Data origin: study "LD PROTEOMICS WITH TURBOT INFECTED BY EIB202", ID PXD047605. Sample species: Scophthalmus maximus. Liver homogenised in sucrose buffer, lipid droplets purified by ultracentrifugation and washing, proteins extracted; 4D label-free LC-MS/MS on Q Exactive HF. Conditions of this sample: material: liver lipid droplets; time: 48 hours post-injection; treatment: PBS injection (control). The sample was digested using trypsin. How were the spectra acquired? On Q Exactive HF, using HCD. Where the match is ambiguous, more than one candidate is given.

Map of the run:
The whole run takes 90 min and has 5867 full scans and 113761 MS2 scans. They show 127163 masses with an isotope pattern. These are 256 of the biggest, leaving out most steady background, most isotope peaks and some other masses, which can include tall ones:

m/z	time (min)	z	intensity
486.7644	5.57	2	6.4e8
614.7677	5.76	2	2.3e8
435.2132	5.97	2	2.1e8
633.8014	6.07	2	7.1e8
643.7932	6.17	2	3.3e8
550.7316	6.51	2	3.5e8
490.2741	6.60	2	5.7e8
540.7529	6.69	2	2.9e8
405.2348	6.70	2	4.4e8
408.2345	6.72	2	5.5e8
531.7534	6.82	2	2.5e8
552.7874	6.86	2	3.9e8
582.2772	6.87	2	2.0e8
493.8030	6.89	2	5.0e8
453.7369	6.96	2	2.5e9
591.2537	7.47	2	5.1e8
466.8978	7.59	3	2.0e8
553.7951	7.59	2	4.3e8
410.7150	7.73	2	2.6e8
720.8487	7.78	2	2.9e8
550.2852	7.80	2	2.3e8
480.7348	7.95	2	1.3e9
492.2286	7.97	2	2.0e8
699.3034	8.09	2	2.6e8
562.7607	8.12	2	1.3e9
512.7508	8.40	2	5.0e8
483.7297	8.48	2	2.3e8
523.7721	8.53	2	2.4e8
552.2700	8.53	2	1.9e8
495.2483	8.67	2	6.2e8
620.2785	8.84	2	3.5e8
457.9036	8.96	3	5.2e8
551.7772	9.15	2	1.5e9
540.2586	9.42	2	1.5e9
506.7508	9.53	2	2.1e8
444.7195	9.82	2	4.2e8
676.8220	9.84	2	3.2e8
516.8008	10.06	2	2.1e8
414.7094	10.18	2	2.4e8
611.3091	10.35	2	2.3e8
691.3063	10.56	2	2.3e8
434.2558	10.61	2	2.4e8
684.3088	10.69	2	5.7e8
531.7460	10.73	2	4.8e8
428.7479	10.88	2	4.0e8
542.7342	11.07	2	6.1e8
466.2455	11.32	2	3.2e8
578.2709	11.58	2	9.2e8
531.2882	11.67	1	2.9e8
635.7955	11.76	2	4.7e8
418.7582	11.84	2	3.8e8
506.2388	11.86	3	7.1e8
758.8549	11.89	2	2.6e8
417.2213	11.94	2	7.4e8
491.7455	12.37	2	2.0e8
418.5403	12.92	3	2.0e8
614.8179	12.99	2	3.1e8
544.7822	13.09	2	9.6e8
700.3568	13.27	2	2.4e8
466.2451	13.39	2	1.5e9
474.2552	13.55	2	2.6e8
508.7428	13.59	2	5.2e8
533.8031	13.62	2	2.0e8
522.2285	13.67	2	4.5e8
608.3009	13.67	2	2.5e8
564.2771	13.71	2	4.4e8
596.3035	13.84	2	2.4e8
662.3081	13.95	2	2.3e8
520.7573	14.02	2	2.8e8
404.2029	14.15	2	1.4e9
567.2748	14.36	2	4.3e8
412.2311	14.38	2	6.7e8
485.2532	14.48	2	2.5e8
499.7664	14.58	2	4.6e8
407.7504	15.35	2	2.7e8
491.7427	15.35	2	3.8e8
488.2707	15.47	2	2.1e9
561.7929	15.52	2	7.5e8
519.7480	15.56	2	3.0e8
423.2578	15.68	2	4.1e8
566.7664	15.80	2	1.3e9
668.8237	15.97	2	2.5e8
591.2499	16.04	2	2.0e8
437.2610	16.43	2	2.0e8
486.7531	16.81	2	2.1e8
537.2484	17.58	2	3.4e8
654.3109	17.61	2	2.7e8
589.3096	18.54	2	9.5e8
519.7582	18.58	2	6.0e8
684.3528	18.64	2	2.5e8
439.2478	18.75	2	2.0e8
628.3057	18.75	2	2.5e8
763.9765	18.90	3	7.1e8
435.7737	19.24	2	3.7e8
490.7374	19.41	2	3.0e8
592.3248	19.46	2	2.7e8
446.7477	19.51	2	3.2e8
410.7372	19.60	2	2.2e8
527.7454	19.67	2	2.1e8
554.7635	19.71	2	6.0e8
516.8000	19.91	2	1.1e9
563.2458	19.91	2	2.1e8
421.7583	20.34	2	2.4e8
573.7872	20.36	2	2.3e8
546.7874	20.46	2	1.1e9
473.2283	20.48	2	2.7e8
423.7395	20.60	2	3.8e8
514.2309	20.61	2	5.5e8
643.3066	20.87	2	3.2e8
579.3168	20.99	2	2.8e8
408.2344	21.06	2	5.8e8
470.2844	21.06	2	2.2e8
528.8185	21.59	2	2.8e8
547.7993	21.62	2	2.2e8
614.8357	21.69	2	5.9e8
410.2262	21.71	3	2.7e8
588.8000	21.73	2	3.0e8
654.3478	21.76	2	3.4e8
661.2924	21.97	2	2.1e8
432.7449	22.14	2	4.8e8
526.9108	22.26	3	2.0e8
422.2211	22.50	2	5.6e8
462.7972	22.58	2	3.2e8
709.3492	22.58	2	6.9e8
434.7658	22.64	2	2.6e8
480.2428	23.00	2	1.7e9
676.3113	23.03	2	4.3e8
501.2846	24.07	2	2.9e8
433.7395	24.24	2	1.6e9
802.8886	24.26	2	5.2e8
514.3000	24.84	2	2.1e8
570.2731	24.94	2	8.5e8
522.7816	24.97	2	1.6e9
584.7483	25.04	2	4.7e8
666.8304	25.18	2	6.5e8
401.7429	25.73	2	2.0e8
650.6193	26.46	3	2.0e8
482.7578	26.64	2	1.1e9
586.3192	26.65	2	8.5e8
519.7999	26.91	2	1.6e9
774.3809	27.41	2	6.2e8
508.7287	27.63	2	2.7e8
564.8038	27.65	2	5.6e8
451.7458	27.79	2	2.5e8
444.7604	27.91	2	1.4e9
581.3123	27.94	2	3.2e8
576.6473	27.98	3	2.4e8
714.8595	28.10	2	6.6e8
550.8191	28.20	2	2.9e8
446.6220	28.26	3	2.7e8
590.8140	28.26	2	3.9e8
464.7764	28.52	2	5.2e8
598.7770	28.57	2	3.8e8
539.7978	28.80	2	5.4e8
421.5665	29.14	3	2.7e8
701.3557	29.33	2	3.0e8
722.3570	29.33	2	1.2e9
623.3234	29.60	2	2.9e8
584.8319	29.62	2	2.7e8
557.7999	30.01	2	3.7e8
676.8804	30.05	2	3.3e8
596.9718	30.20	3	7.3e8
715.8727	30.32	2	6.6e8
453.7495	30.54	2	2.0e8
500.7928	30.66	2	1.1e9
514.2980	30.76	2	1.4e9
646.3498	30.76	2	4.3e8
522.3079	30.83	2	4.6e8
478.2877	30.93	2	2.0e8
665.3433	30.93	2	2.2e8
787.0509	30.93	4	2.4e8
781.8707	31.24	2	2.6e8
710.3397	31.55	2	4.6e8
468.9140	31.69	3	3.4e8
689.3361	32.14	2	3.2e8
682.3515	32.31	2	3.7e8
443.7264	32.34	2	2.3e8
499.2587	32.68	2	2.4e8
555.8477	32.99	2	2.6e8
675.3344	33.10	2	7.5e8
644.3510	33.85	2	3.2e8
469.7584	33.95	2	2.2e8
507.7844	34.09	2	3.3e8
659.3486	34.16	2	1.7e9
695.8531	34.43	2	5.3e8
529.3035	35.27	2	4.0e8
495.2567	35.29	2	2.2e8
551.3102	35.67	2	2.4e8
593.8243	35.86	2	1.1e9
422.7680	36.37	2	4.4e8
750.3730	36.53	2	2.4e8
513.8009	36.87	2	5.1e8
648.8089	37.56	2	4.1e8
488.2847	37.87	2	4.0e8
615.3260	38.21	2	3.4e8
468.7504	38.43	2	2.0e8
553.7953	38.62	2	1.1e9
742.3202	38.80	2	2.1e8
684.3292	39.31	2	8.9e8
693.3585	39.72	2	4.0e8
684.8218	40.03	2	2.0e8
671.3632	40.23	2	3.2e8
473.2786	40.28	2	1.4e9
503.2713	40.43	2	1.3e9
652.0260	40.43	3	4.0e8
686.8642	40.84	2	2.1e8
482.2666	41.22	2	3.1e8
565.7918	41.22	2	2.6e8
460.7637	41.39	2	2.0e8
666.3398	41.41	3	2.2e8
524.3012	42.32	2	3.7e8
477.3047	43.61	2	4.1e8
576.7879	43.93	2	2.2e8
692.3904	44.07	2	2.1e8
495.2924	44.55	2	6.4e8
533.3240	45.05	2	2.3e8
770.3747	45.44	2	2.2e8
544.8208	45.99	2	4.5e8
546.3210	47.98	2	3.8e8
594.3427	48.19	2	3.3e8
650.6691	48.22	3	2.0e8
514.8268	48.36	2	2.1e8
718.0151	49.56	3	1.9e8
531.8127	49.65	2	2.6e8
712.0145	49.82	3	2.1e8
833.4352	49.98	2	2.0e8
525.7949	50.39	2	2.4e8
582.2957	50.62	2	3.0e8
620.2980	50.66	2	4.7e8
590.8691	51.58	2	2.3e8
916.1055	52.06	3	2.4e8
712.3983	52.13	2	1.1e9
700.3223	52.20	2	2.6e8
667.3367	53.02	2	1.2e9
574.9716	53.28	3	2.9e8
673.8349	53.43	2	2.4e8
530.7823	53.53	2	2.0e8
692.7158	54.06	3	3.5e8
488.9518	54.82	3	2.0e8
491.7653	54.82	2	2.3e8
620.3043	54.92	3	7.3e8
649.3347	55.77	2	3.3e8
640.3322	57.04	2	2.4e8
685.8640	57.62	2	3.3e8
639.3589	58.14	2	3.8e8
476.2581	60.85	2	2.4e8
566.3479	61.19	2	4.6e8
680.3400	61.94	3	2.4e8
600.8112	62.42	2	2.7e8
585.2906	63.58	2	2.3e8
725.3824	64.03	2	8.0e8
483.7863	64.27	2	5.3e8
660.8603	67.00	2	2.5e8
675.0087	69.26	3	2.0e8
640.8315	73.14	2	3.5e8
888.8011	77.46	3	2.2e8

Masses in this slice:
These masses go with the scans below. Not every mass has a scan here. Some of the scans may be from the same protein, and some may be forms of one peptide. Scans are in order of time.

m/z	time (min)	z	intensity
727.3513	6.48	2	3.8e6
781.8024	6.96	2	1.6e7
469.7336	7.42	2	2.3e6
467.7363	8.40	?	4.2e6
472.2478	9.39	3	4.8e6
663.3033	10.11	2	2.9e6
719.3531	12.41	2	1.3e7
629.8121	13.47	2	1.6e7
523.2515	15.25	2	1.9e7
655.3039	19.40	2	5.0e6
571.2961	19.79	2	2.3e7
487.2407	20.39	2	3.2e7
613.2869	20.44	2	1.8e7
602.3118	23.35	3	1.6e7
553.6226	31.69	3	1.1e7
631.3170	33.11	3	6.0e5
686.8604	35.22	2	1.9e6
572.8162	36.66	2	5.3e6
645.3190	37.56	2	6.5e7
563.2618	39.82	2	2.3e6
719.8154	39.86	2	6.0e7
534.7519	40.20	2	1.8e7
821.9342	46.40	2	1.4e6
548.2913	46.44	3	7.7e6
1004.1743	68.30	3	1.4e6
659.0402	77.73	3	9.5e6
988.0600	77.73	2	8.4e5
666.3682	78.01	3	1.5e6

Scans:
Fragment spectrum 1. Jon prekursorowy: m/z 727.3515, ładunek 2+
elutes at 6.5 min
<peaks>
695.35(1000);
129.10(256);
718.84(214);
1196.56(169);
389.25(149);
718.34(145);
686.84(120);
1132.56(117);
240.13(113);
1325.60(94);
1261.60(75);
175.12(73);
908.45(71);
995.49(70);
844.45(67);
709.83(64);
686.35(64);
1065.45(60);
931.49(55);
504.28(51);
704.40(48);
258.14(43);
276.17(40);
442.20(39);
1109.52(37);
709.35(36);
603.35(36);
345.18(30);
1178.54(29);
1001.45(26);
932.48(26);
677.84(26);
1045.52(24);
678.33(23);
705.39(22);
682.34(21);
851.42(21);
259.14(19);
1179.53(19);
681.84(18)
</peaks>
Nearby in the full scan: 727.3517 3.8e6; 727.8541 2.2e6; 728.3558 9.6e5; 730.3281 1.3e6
Candidate: KESNSGM[Oxidation]TVDITR [confident]
Identified fragments:
ion	m/z
y1	175.12
b2-H2O	240.13
b2	258.14
y2-NH3	259.14
y2	276.17
b3	345.18
y3	389.25
b4-NH3	442.20
y4	504.28
y5	603.35
precursor-CH4SO^2+	695.35
y6	704.40
precursor-H2O^2+	718.34
precursor-NH3^2+	718.84
y8-CH4SO	844.45
y8	908.45
y9-CH4SO	931.49
y9	995.49
b10-CH4SO	1001.45
y10-CH4SO	1045.52
b10	1065.45
y10	1109.52
y11-CH4SO	1132.56
b11	1178.54
y11-NH3	1179.53
y11	1196.56
y12-CH4SO	1261.60
y12	1325.60

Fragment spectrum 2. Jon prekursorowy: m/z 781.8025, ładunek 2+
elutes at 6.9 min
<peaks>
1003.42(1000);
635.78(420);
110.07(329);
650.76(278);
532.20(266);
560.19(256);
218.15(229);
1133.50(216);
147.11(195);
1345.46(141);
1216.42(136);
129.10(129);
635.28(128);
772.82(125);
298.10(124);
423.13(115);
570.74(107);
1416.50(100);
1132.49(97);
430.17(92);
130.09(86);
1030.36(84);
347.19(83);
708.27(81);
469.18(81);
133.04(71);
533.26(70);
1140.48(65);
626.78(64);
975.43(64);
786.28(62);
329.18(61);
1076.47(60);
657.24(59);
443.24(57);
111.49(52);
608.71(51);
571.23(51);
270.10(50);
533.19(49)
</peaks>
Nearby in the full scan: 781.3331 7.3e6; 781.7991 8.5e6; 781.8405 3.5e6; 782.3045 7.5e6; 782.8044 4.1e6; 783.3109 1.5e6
Candidate: FDC[Carbamidomethyl]HPEEDADEAK [fairly confident]
Identified fragments:
ion	m/z
imm H	110.07
y1-H2O	129.10
y1-NH3	130.09
imm C(cam)	133.04
y1	147.11
y2	218.15
internal-C[Carbamidomethyl]H-CO	270.10
internal-C[Carbamidomethyl]H	298.10
y3-H2O	329.18
y3	347.19
b3	423.13
a4	532.20
y5	533.26
b4	560.19
y10^2+	570.74
b10^2+	608.71
y11^2+	650.76
internal-PEEDAD	657.24
y12^2+	708.27
b6	786.28
y9	1003.42
b8	1030.36
y10	1140.48
b10	1216.42
b11	1345.46
b12	1416.50

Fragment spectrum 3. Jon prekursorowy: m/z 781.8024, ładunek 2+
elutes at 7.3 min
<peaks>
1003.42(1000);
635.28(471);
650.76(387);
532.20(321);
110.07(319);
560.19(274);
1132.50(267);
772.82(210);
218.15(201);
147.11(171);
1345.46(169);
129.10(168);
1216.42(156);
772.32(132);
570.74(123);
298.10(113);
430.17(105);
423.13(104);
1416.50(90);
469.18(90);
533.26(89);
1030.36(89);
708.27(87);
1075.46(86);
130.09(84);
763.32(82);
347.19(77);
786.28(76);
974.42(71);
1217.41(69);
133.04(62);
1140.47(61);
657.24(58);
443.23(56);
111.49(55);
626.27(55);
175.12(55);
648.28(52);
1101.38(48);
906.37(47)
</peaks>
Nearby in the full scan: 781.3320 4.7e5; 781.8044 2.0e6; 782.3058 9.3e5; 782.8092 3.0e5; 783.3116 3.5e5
Same precursor as scan 2 and at about the same time. Shared peaks include that scan's y2, y3, y5, y9, y10, y10^2+, y11^2+ and y12^2+.
Candidate: FDC[Carbamidomethyl]HPEEDADEAK [fairly confident]
Identified fragments:
ion	m/z
imm H	110.07
y1-H2O	129.10
y1-NH3	130.09
imm C(cam)	133.04
y1	147.11
y2	218.15
internal-C[Carbamidomethyl]H	298.10
y3	347.19
b3	423.13
a4	532.20
y5	533.26
b4	560.19
y10^2+	570.74
y6	648.28
y11^2+	650.76
b5	657.24
y12^2+	708.27
b6	786.28
y8	906.37
y9	1003.42
b8	1030.36
b9	1101.38
y10	1140.47
b10	1216.42
b11	1345.46
b12	1416.50
Likely co-fragmented peptide: YEHGTGC[Carbamidomethyl]WQGPNR (2+), giving y1 175.12, b3 430.17, y4 443.23, y8 974.42, y9 1075.46, y10 1132.50

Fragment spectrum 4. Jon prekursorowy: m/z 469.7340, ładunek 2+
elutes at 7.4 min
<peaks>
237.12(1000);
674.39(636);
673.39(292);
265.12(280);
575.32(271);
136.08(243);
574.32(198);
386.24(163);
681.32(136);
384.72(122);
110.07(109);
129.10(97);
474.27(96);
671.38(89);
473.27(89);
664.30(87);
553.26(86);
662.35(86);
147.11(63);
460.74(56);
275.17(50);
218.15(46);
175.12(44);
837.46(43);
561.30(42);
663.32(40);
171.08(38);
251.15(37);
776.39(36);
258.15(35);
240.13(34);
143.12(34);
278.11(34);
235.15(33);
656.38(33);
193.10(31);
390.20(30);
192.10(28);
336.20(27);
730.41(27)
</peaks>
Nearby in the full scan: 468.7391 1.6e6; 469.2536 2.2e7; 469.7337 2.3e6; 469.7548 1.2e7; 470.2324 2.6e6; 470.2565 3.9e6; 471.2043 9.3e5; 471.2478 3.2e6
Candidate: SGIQYDGAK [confident]
Identified fragments:
ion	m/z
y1-H2O	129.10
imm Y	136.08
y1	147.11
y2	218.15
b3-H2O	240.13
b3	258.15
y3	275.17
y4	390.20
y5	553.26
y6-H2O	663.32
b6	664.30
y6	681.32
y7-H2O	776.39

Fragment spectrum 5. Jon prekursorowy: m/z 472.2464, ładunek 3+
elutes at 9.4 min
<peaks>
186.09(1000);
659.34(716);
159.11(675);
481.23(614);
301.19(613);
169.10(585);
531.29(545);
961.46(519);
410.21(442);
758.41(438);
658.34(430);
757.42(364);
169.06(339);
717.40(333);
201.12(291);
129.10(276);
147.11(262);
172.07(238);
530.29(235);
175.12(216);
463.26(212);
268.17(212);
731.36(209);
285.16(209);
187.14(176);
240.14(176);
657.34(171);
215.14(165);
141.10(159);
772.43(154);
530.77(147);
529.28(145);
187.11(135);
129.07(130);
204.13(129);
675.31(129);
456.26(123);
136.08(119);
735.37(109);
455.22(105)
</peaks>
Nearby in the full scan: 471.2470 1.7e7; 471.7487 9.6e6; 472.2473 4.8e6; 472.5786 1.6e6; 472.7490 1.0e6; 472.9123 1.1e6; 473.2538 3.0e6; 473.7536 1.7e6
Candidate: SVPAVPETDESKR [leaning]
Identified fragments:
ion	m/z
a2	159.11
b2-H2O	169.10
y1	175.12
b2	187.11
internal-VPA	268.17
y11^3+	410.21
y8^2+	481.23
y9^2+	530.77
y6	735.37
y8	961.46

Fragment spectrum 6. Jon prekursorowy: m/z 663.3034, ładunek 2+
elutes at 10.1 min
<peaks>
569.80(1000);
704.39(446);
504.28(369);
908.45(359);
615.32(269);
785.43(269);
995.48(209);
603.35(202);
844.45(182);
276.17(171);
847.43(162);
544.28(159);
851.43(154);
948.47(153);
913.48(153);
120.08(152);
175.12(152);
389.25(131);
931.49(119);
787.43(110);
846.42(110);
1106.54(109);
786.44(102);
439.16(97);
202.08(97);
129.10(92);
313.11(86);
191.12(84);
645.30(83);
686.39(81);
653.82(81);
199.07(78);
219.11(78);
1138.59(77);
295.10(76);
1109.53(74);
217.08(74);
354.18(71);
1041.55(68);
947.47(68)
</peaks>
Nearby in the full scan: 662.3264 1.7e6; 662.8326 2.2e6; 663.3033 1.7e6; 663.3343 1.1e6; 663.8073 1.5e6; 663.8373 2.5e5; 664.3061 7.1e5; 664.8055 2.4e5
Against scan 1, this peptide measures about 128.10 Da lighter. Shared peaks include scan 1's y2, y3, y4, y5, y6, y8, y9 and y10. Shifted by that mass: scan 1's b3 to 217.08 (b2 here).
Candidate: ESNSGM[Oxidation]TVDITR [confident]
Identified fragments:
ion	m/z
y1	175.12
b2-H2O	199.07
b2	217.08
y2	276.17
b3-H2O	313.11
y3	389.25
y4	504.28
y5	603.35
y6-H2O	686.39
y6	704.39
y7-CH4SO	787.43
y8-CH4SO	844.45
y7	851.43
y8	908.45
y9-CH4SO	931.49
y9	995.48
y10	1109.53

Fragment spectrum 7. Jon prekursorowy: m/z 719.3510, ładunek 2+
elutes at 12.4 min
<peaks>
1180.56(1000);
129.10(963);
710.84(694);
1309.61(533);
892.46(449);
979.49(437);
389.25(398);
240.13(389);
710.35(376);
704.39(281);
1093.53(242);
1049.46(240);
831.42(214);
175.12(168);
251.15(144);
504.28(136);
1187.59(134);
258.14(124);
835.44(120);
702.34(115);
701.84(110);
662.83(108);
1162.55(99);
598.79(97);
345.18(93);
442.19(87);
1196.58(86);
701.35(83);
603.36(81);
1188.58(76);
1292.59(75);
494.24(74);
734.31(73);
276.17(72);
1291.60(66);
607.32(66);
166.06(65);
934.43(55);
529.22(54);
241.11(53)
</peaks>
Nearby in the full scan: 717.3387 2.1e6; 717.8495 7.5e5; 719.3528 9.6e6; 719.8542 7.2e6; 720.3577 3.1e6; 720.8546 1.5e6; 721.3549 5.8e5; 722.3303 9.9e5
Compared with scan 1, this peptide measures about 16.00 Da lighter. Recurring here: scan 1's b2, b3, y1, y2, y3, y4 and y6. Shifted by that mass: that scan's b10 to 1049.46, b11 to 1162.55, y8 to 892.46, y9 to 979.49, y10 to 1093.53.
Candidate: KESNSGMTVDITR [confident]
Identified fragments:
ion	m/z
y1	175.12
b2-H2O	240.13
b2	258.14
y2	276.17
b3	345.18
y3	389.25
b4-NH3	442.19
y4	504.28
b5-NH3	529.22
y6	704.39
precursor-H2O^2+	710.35
precursor-NH3^2+	710.84
b7	734.31
y7	835.44
y8	892.46
b9	934.43
y9	979.49
b10	1049.46
y10	1093.53
b11	1162.55
y11	1180.56
y12-H2O	1291.60
y12-NH3	1292.59
y12	1309.61

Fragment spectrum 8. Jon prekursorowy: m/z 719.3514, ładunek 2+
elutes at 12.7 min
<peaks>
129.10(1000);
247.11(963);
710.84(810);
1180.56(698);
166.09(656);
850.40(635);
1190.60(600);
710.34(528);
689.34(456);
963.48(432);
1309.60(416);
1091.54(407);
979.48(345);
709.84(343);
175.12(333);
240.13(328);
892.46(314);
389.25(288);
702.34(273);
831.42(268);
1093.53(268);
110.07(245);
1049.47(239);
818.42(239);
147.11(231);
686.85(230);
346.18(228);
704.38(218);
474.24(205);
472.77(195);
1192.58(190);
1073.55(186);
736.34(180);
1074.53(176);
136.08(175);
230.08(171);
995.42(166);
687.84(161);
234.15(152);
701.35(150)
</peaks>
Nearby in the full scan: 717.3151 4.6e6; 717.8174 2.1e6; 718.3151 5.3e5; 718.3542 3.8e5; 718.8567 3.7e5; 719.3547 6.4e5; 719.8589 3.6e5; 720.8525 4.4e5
The same precursor as scan 7 and at about the same time. The peaks in common include that scan's y1, y3, y8, y10, y11 and y12.
Candidate: KESNSGMTVDITR [confident]
Identified fragments:
ion	m/z
y1	175.12
b2-H2O	240.13
y3	389.25
precursor-H2O^2+	710.34
precursor-NH3^2+	710.84
y8	892.46
y10	1093.53
y11	1180.56
y12	1309.60

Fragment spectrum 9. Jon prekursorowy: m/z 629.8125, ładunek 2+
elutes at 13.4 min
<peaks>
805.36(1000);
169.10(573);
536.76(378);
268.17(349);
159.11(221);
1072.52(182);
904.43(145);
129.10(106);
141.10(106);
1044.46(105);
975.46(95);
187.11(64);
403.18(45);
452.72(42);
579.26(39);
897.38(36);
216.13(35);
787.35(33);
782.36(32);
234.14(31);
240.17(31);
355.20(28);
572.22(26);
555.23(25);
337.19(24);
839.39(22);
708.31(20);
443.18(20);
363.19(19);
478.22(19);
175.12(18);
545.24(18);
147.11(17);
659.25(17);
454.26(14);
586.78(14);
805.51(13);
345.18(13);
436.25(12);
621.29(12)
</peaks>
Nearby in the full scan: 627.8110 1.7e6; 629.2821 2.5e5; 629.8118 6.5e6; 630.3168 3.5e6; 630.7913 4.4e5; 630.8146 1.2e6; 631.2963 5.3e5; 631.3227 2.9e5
Candidate: SVPAVPETDESK [confident]
Identified fragments:
ion	m/z
y1-H2O	129.10
y1	147.11
a2	159.11
b2-H2O	169.10
b2	187.11
y2-H2O	216.13
y2	234.14
internal-VPA	268.17
b4-H2O	337.19
y3-H2O	345.18
b4	355.20
y3	363.19
y7^2+	403.18
b5-H2O	436.25
internal-PETD	443.18
y8^2+	452.72
b5	454.26
y10^2+	536.76
internal-PETDE	572.22
y5	579.26
internal-PETDES	659.25
y6	708.31
y7-H2O	787.35
y7	805.36
y8	904.43
y9	975.46
y10	1072.52

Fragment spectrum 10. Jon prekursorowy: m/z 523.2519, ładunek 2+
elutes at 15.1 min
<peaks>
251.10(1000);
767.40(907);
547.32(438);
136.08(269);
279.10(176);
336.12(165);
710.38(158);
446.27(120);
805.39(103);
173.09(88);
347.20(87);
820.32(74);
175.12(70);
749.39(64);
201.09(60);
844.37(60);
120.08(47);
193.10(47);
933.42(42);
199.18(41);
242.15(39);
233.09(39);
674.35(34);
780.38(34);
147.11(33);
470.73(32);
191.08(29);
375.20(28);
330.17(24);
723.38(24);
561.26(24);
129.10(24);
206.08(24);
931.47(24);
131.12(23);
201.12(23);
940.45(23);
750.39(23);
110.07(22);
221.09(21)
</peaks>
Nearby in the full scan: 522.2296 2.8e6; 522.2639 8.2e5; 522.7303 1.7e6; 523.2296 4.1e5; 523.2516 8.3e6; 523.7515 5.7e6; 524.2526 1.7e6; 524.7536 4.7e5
Candidate: DYGYTVTAR [confident]
Identified fragments:
ion	m/z
imm Y	136.08
internal-TA	173.09
y1	175.12
internal-YG-CO	193.10
internal-TV	201.12
internal-YG	221.09
a2	251.10
b2	279.10
b3	336.12
y3	347.20
y7-H2O^2+	375.20
y4	446.27
y5	547.32
y6	710.38
y7-H2O	749.39
y7	767.40

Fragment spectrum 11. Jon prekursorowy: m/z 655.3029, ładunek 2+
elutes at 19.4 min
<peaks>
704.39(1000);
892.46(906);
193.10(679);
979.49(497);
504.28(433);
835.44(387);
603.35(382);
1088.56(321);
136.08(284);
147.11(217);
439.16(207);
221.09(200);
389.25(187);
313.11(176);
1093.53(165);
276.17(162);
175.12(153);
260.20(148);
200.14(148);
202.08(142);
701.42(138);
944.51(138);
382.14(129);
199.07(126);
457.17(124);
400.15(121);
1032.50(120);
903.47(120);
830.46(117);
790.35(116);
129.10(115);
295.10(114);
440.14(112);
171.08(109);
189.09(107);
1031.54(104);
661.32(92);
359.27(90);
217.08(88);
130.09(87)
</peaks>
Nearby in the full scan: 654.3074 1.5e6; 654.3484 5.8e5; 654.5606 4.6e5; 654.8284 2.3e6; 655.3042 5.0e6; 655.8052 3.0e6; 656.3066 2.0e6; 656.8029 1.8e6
Against scan 6, the neutral mass is about 16.00 Da lighter. Shared peaks include scan 6's b2, y1, y2, y3, y4, y5 and y6. Moved by the same mass: scan 6's y7 to 835.44, y8 to 892.46, y9 to 979.49, y10 to 1093.53.
Candidate: ESNSGMTVDITR [fairly confident]
Identified fragments:
ion	m/z
y1	175.12
a2	189.09
b2-H2O	199.07
internal-SN	202.08
b2	217.08
y2	276.17
b3-H2O	313.11
y3	389.25
b4-H2O	400.15
b5-H2O	457.17
y4	504.28
y5	603.35
y6	704.39
y7	835.44
y8	892.46
y9	979.49
y10	1093.53

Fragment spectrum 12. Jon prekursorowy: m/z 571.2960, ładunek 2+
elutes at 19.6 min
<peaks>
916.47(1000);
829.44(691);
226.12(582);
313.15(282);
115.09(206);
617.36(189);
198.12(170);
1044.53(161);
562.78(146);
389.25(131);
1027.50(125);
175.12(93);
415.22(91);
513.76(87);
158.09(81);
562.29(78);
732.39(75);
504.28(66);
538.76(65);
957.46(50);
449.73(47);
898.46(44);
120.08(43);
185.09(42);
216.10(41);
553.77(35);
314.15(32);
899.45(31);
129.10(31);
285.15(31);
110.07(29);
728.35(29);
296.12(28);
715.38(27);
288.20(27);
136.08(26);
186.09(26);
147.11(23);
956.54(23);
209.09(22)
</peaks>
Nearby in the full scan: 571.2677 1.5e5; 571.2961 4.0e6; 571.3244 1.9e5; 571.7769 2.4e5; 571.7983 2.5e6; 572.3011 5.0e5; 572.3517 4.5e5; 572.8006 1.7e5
Candidate: PQSPDIDTLR [confident]
Identified fragments:
ion	m/z
y1-NH3	158.09
y1	175.12
internal-SP	185.09
a2	198.12
b2-NH3	209.09
internal-QS	216.10
b2	226.12
a3	285.15
y2	288.20
b3-NH3	296.12
b3	313.15
y3	389.25
y7^2+	415.22
y8-H2O^2+	449.73
y4	504.28
y9-H2O^2+	513.76
precursor-H2O^2+	562.29
precursor-NH3^2+	562.78
y5	617.36
y6	732.39
y7	829.44
y8-H2O	898.46
y8-NH3	899.45
y8	916.47
y9-NH3	1027.50
y9	1044.53

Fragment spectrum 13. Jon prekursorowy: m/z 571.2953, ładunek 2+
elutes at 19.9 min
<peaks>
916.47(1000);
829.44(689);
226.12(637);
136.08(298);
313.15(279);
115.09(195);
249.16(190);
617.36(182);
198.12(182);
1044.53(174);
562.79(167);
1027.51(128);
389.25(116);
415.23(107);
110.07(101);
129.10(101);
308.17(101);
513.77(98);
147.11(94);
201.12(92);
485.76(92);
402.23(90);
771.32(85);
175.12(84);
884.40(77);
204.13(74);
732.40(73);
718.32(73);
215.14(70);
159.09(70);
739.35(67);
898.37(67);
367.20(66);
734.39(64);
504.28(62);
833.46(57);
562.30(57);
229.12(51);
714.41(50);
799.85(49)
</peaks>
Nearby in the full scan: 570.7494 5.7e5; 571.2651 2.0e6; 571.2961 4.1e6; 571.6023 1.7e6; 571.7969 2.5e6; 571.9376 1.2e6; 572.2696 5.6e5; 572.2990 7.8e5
The same precursor as scan 12 and at about the same time. Shared peaks include scan 12's y3, y4, y5, y6, y7, y7^2+, y8 and y9.
Candidate: PQSPDIDTLR [confident]
Identified fragments:
ion	m/z
y1	175.12
a2	198.12
internal-DI-CO	201.12
internal-TL	215.14
b2	226.12
internal-DI	229.12
b3	313.15
y3	389.25
y7^2+	415.23
y4	504.28
y9-H2O^2+	513.77
precursor-H2O^2+	562.30
precursor-NH3^2+	562.79
y5	617.36
y6	732.40
y7	829.44
y8	916.47
y9-NH3	1027.51
y9	1044.53

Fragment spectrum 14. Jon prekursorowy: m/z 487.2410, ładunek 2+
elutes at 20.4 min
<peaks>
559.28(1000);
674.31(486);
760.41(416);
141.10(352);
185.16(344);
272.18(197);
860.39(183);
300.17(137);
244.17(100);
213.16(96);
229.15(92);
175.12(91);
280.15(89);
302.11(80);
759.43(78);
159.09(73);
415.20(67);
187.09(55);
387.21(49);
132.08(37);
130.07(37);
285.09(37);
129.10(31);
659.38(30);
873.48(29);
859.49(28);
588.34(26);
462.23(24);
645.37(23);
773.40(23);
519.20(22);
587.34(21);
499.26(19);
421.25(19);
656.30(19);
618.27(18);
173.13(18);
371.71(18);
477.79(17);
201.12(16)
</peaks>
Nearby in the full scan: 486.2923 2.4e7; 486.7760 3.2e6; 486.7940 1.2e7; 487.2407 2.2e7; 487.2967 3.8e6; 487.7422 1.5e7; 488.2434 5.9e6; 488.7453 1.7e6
Candidate: IWDPATDR [confident]
Identified fragments:
ion	m/z
imm W	159.09
y1	175.12
a2	272.18
y5^2+	280.15
b2	300.17
internal-WD	302.11
b3	415.20
y4	462.23
y5	559.28
y6-H2O	656.30
y6	674.31
y7	860.39

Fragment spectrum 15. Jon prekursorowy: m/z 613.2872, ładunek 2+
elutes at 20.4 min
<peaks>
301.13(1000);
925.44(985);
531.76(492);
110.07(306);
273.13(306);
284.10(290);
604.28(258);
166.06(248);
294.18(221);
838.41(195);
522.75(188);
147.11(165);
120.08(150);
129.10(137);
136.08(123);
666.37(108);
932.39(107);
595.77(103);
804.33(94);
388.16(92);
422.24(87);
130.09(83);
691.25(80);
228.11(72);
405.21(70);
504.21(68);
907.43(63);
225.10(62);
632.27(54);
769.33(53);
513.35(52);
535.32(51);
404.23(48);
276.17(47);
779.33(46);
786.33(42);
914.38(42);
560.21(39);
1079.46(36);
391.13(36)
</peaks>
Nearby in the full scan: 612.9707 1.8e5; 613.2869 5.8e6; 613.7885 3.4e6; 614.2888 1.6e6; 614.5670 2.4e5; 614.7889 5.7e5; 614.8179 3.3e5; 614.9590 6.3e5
Candidate: YHSGDMLQFK [confident]
Identified fragments:
ion	m/z
imm H	110.07
imm F	120.08
y1-H2O	129.10
y1-NH3	130.09
imm Y	136.08
y1	147.11
internal-HS	225.10
a2	273.13
y2-H2O	276.17
y2	294.18
b2	301.13
b3	388.16
internal-SGDM	391.13
y3-H2O	404.23
y3-NH3	405.21
y3	422.24
y9-H2O^2+	522.75
y9^2+	531.76
y4	535.32
b5	560.21
precursor-H2O^2+	604.28
y5	666.37
b6	691.25
b7-H2O	786.33
b7	804.33
y7	838.41
y8-H2O	907.43
b8-H2O	914.38
y8	925.44
b8	932.39
b9	1079.46

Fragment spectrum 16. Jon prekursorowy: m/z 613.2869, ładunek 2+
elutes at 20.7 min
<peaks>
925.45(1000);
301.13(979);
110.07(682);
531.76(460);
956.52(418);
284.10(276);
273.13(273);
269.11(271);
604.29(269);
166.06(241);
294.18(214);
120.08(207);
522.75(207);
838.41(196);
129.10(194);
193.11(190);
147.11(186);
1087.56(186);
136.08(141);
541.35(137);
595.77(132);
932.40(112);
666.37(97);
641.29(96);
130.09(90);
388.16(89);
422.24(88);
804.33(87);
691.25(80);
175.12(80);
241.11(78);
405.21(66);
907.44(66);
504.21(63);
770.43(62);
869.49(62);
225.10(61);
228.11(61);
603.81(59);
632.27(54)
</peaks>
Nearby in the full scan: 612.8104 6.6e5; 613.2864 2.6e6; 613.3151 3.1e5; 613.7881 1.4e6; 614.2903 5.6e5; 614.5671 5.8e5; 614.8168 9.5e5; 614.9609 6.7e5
Same precursor as scan 15 and at about the same time. Recurring here: that scan's b8, y1, y2, y3, y5, y7, y8 and y9^2+.
Candidate: YHSGDMLQFK [confident]
Identified fragments:
ion	m/z
imm H	110.07
imm F	120.08
y1-H2O	129.10
y1-NH3	130.09
imm Y	136.08
y1	147.11
internal-HS	225.10
a2	273.13
y2	294.18
b2	301.13
b3	388.16
y3-NH3	405.21
y3	422.24
y9-H2O^2+	522.75
y9^2+	531.76
precursor-H2O^2+	604.29
y5	666.37
b6	691.25
b7	804.33
y7	838.41
y8-H2O	907.44
y8	925.45
b8	932.40

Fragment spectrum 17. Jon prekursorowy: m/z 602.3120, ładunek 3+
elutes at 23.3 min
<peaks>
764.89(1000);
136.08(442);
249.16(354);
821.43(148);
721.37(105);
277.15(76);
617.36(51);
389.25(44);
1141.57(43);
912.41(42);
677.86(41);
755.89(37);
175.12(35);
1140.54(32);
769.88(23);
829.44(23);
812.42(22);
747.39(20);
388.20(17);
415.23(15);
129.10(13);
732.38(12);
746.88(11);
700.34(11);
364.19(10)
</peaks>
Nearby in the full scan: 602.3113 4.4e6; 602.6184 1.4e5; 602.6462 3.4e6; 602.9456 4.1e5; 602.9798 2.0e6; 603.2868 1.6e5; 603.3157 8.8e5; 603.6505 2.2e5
Against scan 12, the neutral mass is about 663.34 Da heavier. Shared peaks include scan 12's y1, y3, y5, y6, y7 and y7^2+.
Candidate: YLSSGRPQSPDIDTLR [confident]
Identified fragments:
ion	m/z
imm Y	136.08
y1	175.12
a2	249.16
b2	277.15
b3	364.19
internal-SSGR	388.20
y3	389.25
y7^2+	415.23
y5	617.36
y12^2+	677.86
y13^2+	721.37
y6	732.38
y14-H2O^2+	755.89
y14^2+	764.89
y7-NH3	812.42
y15^2+	821.43
y7	829.44

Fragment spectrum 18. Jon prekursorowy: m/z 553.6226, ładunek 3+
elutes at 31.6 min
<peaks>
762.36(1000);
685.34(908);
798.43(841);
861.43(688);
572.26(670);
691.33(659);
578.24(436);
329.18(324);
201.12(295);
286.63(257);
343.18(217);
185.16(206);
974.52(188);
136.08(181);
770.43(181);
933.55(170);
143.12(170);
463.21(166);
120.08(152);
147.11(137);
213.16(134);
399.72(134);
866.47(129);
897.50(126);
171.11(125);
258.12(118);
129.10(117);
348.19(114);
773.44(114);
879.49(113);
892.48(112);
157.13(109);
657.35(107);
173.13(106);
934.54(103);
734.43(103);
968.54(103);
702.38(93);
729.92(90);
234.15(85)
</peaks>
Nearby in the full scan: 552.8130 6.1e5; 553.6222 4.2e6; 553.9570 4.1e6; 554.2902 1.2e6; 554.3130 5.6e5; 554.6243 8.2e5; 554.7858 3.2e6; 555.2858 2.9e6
Candidate: RNPM[Oxidation]GLIVALDDNSK [confident]
Identified fragments:
ion	m/z
y1-H2O	129.10
internal-GL-CO	143.12
y1	147.11
internal-GL	171.11
internal-IV-CO	185.16
internal-IV	213.16
y2	234.15
b4^2+	258.12
b5^2+	286.63
b6^2+	343.18
y3	348.19
b7^2+	399.72
y4	463.21
b5	572.26
y5	578.24
a6	657.35
b6	685.34
y6	691.33
b7-CH4SO	734.43
y7	762.36
a7	770.43
b7	798.43
y8	861.43
b8-H2O	879.49
b8	897.50
b9	968.54
y9	974.52

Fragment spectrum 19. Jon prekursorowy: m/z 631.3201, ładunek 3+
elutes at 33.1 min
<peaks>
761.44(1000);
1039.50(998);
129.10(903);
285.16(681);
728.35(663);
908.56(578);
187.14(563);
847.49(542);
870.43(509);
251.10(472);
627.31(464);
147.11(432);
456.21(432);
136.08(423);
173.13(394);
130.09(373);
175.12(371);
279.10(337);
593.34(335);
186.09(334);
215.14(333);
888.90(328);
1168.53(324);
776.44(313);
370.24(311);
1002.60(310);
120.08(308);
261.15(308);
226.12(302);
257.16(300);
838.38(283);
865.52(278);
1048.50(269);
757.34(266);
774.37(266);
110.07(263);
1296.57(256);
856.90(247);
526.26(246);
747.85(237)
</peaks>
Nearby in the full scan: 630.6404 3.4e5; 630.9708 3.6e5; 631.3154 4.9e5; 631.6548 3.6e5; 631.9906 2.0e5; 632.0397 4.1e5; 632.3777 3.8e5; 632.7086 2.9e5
Candidate: GGAVLPTQEPDVTTTYSR [confident]
Identified fragments:
ion	m/z
imm Y	136.08
y1	175.12
b3	186.09
a4	257.16
b4	285.16
y4	526.26
y5	627.31
y6	728.35
y13^2+	747.85
y9	1039.50
b11-NH3	1048.50
y10	1168.53

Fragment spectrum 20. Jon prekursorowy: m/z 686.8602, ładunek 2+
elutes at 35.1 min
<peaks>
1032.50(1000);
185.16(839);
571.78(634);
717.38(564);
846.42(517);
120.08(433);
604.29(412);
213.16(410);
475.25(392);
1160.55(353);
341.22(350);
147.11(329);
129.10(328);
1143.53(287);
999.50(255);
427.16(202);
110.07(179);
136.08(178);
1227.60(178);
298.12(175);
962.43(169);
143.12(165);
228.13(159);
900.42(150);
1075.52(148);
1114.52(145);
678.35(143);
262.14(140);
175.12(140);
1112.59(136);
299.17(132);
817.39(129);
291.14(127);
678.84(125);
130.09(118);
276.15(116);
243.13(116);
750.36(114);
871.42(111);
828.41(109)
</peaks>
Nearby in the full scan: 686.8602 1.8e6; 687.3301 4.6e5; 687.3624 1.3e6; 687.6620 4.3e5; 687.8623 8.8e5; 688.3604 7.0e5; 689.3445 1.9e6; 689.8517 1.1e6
Candidate: LVQWELEAQEK [confident]
Identified fragments:
ion	m/z
y1-H2O	129.10
y1-NH3	130.09
y1	147.11
a2	185.16
b2	213.16
internal-VQ	228.13
internal-EL	243.13
y2	276.15
b3	341.22
y4	475.25
y9-H2O^2+	571.78
y5	604.29
y6	717.38
y7-H2O	828.41
y7	846.42
y8	1032.50
y9-NH3	1143.53
y9	1160.55

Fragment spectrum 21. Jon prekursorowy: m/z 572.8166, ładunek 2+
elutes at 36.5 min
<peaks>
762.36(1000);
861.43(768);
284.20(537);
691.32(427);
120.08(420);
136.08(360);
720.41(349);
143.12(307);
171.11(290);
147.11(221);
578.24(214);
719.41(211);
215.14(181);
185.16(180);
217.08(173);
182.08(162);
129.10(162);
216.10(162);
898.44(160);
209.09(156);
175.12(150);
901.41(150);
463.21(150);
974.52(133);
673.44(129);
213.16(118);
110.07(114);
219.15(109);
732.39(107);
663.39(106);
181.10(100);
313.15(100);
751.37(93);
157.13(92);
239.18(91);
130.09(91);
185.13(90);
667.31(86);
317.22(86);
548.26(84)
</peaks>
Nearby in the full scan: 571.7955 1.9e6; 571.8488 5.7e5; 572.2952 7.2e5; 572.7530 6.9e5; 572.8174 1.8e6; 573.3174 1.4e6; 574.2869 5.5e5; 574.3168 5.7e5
Compared with scan 18, this peptide measures about 514.23 Da lighter. Shared peaks include that scan's y1, y4, y5, y6, y7, y8 and y9. Shifted by that mass: scan 18's b6 to 171.11 (b2 here), b7 to 284.20 (b3 here).
Candidate: GLIVALDDNSK [confident]
Identified fragments:
ion	m/z
y1-H2O	129.10
y1-NH3	130.09
a2	143.12
y1	147.11
internal-AL-CO	157.13
b2	171.11
internal-AL	185.13
internal-IV-CO	185.16
internal-IV	213.16
b3	284.20
y4	463.21
y5	578.24
y6	691.32
y7	762.36
y8	861.43
y9	974.52

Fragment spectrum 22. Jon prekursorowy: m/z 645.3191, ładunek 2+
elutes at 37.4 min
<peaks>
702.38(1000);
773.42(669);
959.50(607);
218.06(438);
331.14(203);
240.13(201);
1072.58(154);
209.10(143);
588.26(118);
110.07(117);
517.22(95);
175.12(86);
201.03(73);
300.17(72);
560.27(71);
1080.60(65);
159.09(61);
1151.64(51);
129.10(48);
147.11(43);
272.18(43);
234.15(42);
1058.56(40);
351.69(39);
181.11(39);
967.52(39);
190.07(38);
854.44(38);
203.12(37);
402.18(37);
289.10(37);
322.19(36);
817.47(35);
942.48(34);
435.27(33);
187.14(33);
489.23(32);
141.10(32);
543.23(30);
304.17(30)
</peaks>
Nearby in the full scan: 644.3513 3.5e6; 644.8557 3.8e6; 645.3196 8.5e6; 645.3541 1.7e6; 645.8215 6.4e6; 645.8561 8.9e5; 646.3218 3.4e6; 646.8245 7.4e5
Candidate: GC[Carbamidomethyl]LWAPSTIER [confident]
Identified fragments:
ion	m/z
imm W	159.09
y1	175.12
a2	190.07
b2	218.06
internal-LW-CO	272.18
internal-LW	300.17
b3	331.14
y6^2+	351.69
a4	489.23
b4	517.22
a5	560.27
b5	588.26
y6	702.38
y7	773.42
y8	959.50
y9	1072.58

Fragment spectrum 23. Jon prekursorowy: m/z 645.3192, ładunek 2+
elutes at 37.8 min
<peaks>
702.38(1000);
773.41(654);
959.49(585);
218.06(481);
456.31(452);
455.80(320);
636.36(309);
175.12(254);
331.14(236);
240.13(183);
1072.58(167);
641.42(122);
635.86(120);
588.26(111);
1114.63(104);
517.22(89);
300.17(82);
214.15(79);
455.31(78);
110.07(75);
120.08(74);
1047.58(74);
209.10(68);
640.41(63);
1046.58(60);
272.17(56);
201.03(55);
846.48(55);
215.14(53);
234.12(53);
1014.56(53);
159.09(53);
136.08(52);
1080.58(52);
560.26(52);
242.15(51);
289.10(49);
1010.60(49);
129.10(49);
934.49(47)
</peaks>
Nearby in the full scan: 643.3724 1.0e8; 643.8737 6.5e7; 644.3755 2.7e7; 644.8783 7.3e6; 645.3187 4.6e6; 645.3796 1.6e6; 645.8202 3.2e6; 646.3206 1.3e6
Same precursor as scan 22 and at about the same time. Shared peaks include scan 22's b3, b4, b5, y1, y6, y7, y8 and y9.
Candidate: GC[Carbamidomethyl]LWAPSTIER [confident]
Identified fragments:
ion	m/z
imm W	159.09
y1	175.12
internal-TI	215.14
b2	218.06
internal-LW-CO	272.17
internal-LW	300.17
b3	331.14
b4	517.22
a5	560.26
b5	588.26
y6	702.38
y7	773.41
y8	959.49
y9	1072.58

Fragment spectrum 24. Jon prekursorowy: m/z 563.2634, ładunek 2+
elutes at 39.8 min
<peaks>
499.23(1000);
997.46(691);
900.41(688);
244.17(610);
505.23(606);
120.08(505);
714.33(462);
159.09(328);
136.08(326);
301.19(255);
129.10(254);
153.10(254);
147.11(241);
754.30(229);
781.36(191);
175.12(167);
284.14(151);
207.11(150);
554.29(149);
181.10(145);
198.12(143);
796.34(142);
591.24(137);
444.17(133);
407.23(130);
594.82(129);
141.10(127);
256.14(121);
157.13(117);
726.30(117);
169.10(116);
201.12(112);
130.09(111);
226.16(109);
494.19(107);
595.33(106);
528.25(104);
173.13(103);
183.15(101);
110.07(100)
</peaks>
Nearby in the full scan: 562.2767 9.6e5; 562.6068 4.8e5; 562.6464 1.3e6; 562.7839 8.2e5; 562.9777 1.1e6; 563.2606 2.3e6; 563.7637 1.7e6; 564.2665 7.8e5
Candidate: [Carbamidomethyl]-APWC[Carbamidomethyl]FYPK [fairly confident]
Identified fragments:
ion	m/z
imm F	120.08
y1-H2O	129.10
y1-NH3	130.09
imm Y	136.08
y1	147.11
imm W	159.09
a2	198.12
y2-H2O	226.16
y2	244.17
internal-PW-CO	256.14
internal-PW	284.14
y3	407.23
internal-PWC[Carbamidomethyl]	444.17
y7^2+	499.23
internal-PWC[Carbamidomethyl]F	591.24
y5	714.33
internal-PWC[Carbamidomethyl]FY	754.30
y6	900.41
y7	997.46

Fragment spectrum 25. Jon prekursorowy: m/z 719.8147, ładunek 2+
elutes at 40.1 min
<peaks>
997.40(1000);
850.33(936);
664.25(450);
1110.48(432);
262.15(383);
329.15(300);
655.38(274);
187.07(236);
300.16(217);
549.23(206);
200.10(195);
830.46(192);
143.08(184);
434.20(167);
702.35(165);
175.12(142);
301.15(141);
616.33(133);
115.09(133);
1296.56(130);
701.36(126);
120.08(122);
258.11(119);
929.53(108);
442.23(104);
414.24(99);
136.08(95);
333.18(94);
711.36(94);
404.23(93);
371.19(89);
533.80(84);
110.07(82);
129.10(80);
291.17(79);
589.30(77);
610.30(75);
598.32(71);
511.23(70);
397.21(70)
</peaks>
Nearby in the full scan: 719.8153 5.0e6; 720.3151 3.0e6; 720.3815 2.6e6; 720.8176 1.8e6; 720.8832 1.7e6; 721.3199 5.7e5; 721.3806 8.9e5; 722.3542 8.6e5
Candidate: AAGELFWDDGDSR [confident]
Identified fragments:
ion	m/z
a2	115.09
imm F	120.08
b2	143.08
y1	175.12
internal-GE	187.07
b3	200.10
internal-AGE	258.11
y2	262.15
internal-GEL	300.16
a4	301.15
b4	329.15
internal-AGEL	371.19
a5	414.24
y4	434.20
b5	442.23
y5	549.23
b6	589.30
y6	664.25
y7	850.33
y8	997.40
y9	1110.48
y11	1296.56
Likely co-fragmented peptide: MLEHVTLPDISGK (2+), giving y3 291.17, b4 511.23, b5 610.30, y6 616.33, y8 830.46, y9 929.53

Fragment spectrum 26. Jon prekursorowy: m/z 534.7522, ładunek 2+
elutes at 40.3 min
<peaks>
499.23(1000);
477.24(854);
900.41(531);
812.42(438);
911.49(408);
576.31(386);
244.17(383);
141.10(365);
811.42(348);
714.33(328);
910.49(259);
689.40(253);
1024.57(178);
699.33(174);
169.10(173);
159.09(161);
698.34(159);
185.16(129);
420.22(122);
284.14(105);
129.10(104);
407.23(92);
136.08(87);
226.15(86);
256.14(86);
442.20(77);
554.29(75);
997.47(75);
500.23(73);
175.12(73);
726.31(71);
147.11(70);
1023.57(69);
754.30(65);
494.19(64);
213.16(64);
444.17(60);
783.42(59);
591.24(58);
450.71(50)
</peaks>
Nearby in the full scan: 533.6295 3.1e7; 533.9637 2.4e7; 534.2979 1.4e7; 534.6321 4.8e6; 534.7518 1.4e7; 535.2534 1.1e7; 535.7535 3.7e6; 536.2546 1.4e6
Compared with scan 24, the neutral mass is about 57.02 Da lighter. The peaks in common include scan 24's y1, y2, y3, y5, y6, y7 and y7^2+.
Candidate: APWC[Carbamidomethyl]FYPK [confident]
Identified fragments:
ion	m/z
y1-H2O	129.10
imm Y	136.08
a2	141.10
y1	147.11
imm W	159.09
b2	169.10
y2	244.17
internal-PW-CO	256.14
internal-PW	284.14
y3	407.23
y6-NH3^2+	442.20
internal-PWC[Carbamidomethyl]	444.17
y6^2+	450.71
internal-WC[Carbamidomethyl]F	494.19
y7^2+	499.23
y4	554.29
internal-PWC[Carbamidomethyl]F	591.24
y5	714.33
internal-PWC[Carbamidomethyl]FY	754.30
y6	900.41
y7	997.47
Likely co-fragmented peptide: KPDIDEIVLVGGSTR (3+), giving y1 175.12, b2 226.15, y4 420.22, y5 477.24, y6 576.31, y7 689.40, b6 698.34, b7 811.42, b8 910.49, b9 1023.57

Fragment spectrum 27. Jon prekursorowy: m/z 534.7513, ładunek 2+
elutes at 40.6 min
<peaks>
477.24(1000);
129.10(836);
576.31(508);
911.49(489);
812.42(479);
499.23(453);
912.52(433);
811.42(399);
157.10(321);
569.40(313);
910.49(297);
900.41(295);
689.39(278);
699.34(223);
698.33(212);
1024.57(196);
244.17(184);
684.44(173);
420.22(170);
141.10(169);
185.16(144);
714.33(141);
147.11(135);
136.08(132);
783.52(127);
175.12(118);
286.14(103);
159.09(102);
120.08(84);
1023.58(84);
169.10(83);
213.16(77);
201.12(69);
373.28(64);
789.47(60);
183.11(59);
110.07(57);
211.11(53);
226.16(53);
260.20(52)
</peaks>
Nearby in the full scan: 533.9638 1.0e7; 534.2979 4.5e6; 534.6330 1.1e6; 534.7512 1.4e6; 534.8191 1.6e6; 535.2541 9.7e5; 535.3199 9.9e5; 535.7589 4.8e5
Same precursor as scan 26 and at about the same time. Shared peaks include scan 26's b2, y1, y2, y5, y6 and y7^2+.
Candidate: APWC[Carbamidomethyl]FYPK [confident]
Identified fragments:
ion	m/z
imm F	120.08
y1-H2O	129.10
imm Y	136.08
a2	141.10
y1	147.11
imm W	159.09
b2	169.10
y2	244.17
y7^2+	499.23
y5	714.33
y6	900.41
Likely co-fragmented peptide: KPDIDEIVLVGGSTR (3+), giving y1 175.12, b2 226.16, y4 420.22, y5 477.24, y6 576.31, y7 689.39, b6 698.33, b7 811.42, b8 910.49, b9 1023.58

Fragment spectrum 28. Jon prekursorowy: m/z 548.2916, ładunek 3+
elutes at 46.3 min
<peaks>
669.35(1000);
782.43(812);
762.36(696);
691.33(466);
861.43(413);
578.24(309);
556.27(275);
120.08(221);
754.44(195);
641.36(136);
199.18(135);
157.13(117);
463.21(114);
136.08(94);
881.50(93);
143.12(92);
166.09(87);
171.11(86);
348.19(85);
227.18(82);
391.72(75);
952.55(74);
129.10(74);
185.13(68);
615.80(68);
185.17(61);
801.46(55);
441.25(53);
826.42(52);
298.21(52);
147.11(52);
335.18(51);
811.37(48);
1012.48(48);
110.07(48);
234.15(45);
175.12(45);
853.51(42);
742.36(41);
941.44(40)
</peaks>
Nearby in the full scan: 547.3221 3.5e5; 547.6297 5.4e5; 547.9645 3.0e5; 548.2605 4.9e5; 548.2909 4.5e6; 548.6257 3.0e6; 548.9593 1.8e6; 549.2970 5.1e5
Compared with scan 18, this peptide measures about 15.99 Da lighter. Recurring here: that scan's y1, y2, y3, y4, y5, y6, y7 and y8. Shifted by that mass, divided by the ion's charge: that scan's b5 to 556.27, b6 to 669.35, b6^2+ to 335.18, b7 to 782.43, b7^2+ to 391.72.
Candidate: RNPMGLIVALDDNSK [confident]
Identified fragments:
ion	m/z
y1-H2O	129.10
internal-GL-CO	143.12
y1	147.11
internal-AL-CO	157.13
y3-NH3^2+	166.09
internal-GL	171.11
internal-AL	185.13
y2	234.15
b6^2+	335.18
y3	348.19
b7^2+	391.72
b8^2+	441.25
y4	463.21
b5	556.27
y5	578.24
a6	641.36
b6	669.35
y6	691.33
a7	754.44
y7	762.36
b7	782.43
a8	853.51
y8	861.43
b8	881.50
b9	952.55
Likely co-fragmented peptide: LLAIFAADGESLHQR (3+), giving y1 175.12, b2 227.18, b3 298.21, y7 826.42, y8 941.44, y9 1012.48

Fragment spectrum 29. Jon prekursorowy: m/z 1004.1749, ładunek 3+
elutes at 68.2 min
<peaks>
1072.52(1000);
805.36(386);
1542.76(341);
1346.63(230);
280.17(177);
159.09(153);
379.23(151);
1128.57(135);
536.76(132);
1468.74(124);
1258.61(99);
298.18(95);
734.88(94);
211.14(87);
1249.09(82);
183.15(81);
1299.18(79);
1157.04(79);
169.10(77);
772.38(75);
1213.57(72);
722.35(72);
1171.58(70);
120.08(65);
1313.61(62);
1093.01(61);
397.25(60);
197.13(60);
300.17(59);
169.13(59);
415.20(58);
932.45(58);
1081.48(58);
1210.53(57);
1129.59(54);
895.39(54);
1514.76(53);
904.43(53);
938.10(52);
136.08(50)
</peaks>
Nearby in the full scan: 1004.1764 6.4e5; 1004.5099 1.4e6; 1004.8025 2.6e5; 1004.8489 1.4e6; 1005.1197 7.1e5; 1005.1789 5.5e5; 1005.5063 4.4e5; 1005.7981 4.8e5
Compared with scan 9, this peptide measures about 1751.89 Da heavier. Shared peaks include that scan's y7, y8, y10 and y10^2+.
Candidate: IWDPATDRYEVPVPLSVPAVPETDESK [fairly confident]
Identified fragments:
ion	m/z
imm Y	136.08
imm W	159.09
internal-PA	169.10
internal-VP-CO	169.13
internal-PL-CO	183.15
internal-VP	197.13
internal-PL	211.14
internal-PLS-H2O	280.17
internal-PLS	298.18
b2	300.17
internal-VPLS	397.25
b3	415.20
y10^2+	536.76
b12^2+	722.35
y14^2+	734.88
y7	805.36
y8	904.43
y10	1072.52
y11	1171.58
y12	1258.61
b11	1346.63
y14	1468.74
a13	1514.76
b13	1542.76

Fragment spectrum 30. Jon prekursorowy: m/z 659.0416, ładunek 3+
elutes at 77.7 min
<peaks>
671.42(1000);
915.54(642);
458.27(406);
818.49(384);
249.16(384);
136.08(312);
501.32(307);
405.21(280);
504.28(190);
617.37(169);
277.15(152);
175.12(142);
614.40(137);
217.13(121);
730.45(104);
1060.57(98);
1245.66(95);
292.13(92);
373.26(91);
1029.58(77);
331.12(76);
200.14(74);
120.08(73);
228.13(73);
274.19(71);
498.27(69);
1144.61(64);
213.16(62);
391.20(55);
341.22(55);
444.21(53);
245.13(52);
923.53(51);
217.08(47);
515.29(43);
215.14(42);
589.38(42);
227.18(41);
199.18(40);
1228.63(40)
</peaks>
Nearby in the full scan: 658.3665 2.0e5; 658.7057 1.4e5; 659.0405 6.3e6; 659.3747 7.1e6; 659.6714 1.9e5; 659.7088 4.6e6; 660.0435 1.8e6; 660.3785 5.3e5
Candidate: LYQVLLTDNPFGIQVVR [confident]
Identified fragments:
ion	m/z
imm F	120.08
imm Y	136.08
y1	175.12
internal-LL-CO	199.18
internal-QV-CO	200.14
internal-VL	213.16
internal-LT	215.14
internal-TD	217.08
internal-PF-CO	217.13
internal-LL	227.18
internal-QV	228.13
internal-PF	245.13
a2	249.16
y2	274.19
b2	277.15
internal-YQ	292.13
internal-TDN	331.12
internal-QVL	341.22
y3	373.26
internal-YQV	391.20
b3	405.21
internal-LTDN	444.21
y8^2+	458.27
y4	501.32
b4	504.28
y9^2+	515.29
y5	614.40
b5	617.37
y6	671.42
b6	730.45
y7	818.49
y8	915.54
y9	1029.58
b9	1060.57
y10	1144.61
y11-NH3	1228.63
y11	1245.66

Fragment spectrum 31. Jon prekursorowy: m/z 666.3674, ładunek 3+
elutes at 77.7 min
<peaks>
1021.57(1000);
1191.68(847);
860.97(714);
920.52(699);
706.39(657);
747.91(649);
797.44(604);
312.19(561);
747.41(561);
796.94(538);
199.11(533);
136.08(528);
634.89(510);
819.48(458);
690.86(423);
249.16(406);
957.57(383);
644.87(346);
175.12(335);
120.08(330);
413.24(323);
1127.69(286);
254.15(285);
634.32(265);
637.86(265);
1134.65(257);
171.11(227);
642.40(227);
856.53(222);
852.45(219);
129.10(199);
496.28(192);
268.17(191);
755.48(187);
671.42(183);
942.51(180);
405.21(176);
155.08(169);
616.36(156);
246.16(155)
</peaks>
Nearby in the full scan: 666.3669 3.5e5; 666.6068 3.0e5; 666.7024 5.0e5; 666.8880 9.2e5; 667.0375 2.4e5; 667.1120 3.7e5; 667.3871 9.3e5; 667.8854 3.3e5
Against scan 30, the neutral mass is about 21.98 Da heavier. Shared peaks include that scan's b3, y1 and y6.
Candidate: LYQVLLTDNPFGIQVVR + a sodium ion in place of a proton (+21.982 Da) (site open) [fairly confident]
Identified fragments:
ion	m/z
imm F	120.08
imm Y	136.08
y1	175.12
a2	249.16
b3	405.21
y11^2+	634.32
y6	671.42
y12^2+	690.86
y13^2+	747.41
y13^2+ isotope	747.91
y14^2+	796.94
y14^2+ isotope	797.44
y15-NH3^2+	852.45
y15^2+	860.97
y16^2+	942.51

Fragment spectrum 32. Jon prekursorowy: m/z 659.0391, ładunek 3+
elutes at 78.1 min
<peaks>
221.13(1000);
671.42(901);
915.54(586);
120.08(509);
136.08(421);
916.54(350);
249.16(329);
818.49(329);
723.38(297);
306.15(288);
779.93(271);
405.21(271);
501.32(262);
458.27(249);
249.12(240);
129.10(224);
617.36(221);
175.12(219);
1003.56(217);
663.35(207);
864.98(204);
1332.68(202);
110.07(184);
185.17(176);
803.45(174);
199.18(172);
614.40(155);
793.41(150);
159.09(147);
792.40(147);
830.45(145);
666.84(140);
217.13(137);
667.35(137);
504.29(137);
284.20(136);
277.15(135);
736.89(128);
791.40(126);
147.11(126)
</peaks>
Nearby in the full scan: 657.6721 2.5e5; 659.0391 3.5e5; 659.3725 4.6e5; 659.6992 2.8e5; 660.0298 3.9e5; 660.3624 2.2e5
The same precursor as scan 30 and at about the same time. The peaks in common include that scan's b5, y1, y4, y5, y6, y7, y8 and y8^2+.
Candidate: LYQVLLTDNPFGIQVVR [confident]
Identified fragments:
ion	m/z
imm F	120.08
imm Y	136.08
y1	175.12
a2	249.16
b2	277.15
b3	405.21
y8^2+	458.27
y4	501.32
b4	504.29
y5	614.40
b5	617.36
y6	671.42
y7	818.49
y8	915.54

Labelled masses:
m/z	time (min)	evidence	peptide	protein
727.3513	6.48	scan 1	KESNSGM[Oxidation]TVDITR	alpha-glucosidase (A0A8D3C296)
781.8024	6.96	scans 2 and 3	FDC[Carbamidomethyl]HPEEDADEAK	alpha-glucosidase (A0A8D3C296)
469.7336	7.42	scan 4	SGIQYDGAK	alpha-glucosidase (A0A8D3C296)
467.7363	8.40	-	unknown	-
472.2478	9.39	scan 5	SVPAVPETDESKR (uncertain)	alpha-glucosidase (A0A8D3C296), if the peptide is right
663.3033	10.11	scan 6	ESNSGM[Oxidation]TVDITR	alpha-glucosidase (A0A8D3C296)
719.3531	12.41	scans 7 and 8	KESNSGMTVDITR	alpha-glucosidase (A0A8D3C296)
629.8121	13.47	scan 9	SVPAVPETDESK	alpha-glucosidase (A0A8D3C296)
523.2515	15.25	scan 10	DYGYTVTAR	alpha-glucosidase (A0A8D3C296)
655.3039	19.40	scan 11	ESNSGMTVDITR	alpha-glucosidase (A0A8D3C296)
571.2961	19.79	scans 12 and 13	PQSPDIDTLR	alpha-glucosidase (A0A8D3C296)
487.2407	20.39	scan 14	IWDPATDR	alpha-glucosidase (A0A8D3C296)
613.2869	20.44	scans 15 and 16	YHSGDMLQFK	alpha-glucosidase (A0A8D3C296)
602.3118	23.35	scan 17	YLSSGRPQSPDIDTLR	alpha-glucosidase (A0A8D3C296)
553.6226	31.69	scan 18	RNPM[Oxidation]GLIVALDDNSK	alpha-glucosidase (A0A8D3C296)
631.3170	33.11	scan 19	GGAVLPTQEPDVTTTYSR	alpha-glucosidase (A0A8D3C296)
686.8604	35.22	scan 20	LVQWELEAQEK	alpha-glucosidase (A0A8D3C296)
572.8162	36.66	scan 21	GLIVALDDNSK	alpha-glucosidase (A0A8D3C296)
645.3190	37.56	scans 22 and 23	GC[Carbamidomethyl]LWAPSTIER	alpha-glucosidase (A0A8D3C296)
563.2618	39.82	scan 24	[Carbamidomethyl]-APWC[Carbamidomethyl]FYPK	alpha-glucosidase (A0A8D3C296)
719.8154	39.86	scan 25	AAGELFWDDGDSR	alpha-glucosidase (A0A8D3C296)
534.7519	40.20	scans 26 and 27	APWC[Carbamidomethyl]FYPK	alpha-glucosidase (A0A8D3C296)
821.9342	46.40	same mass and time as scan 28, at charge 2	RNPMGLIVALDDNSK	alpha-glucosidase (A0A8D3C296)
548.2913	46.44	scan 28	RNPMGLIVALDDNSK	alpha-glucosidase (A0A8D3C296)
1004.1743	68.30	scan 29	IWDPATDRYEVPVPLSVPAVPETDESK	alpha-glucosidase (A0A8D3C296)
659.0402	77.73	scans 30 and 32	LYQVLLTDNPFGIQVVR	alpha-glucosidase (A0A8D3C296)
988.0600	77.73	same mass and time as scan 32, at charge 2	LYQVLLTDNPFGIQVVR	alpha-glucosidase (A0A8D3C296)
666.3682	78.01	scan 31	LYQVLLTDNPFGIQVVR, carrying a sodium ion in place of a proton (+21.982 Da) at an undetermined site	alpha-glucosidase (A0A8D3C296)

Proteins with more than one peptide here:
- Scans 1, 2, 3, 4, 6, 7, 8, 9, 10, 11, 12, 13, 14, 15, 16, 17, 18, 19, 20, 21, 22, 23, 24, 25, 26, 27, 28, 29, 30, 31 and 32: 19 peptides of alpha-glucosidase (si, A0A8D3C296). These scans cover residues 779-824, 896-904, 921-931, 934-946, 951-991, 995-1010, 1015-1051 and 1053-1069 of its 1825 residues. Scan 5 may belong here too.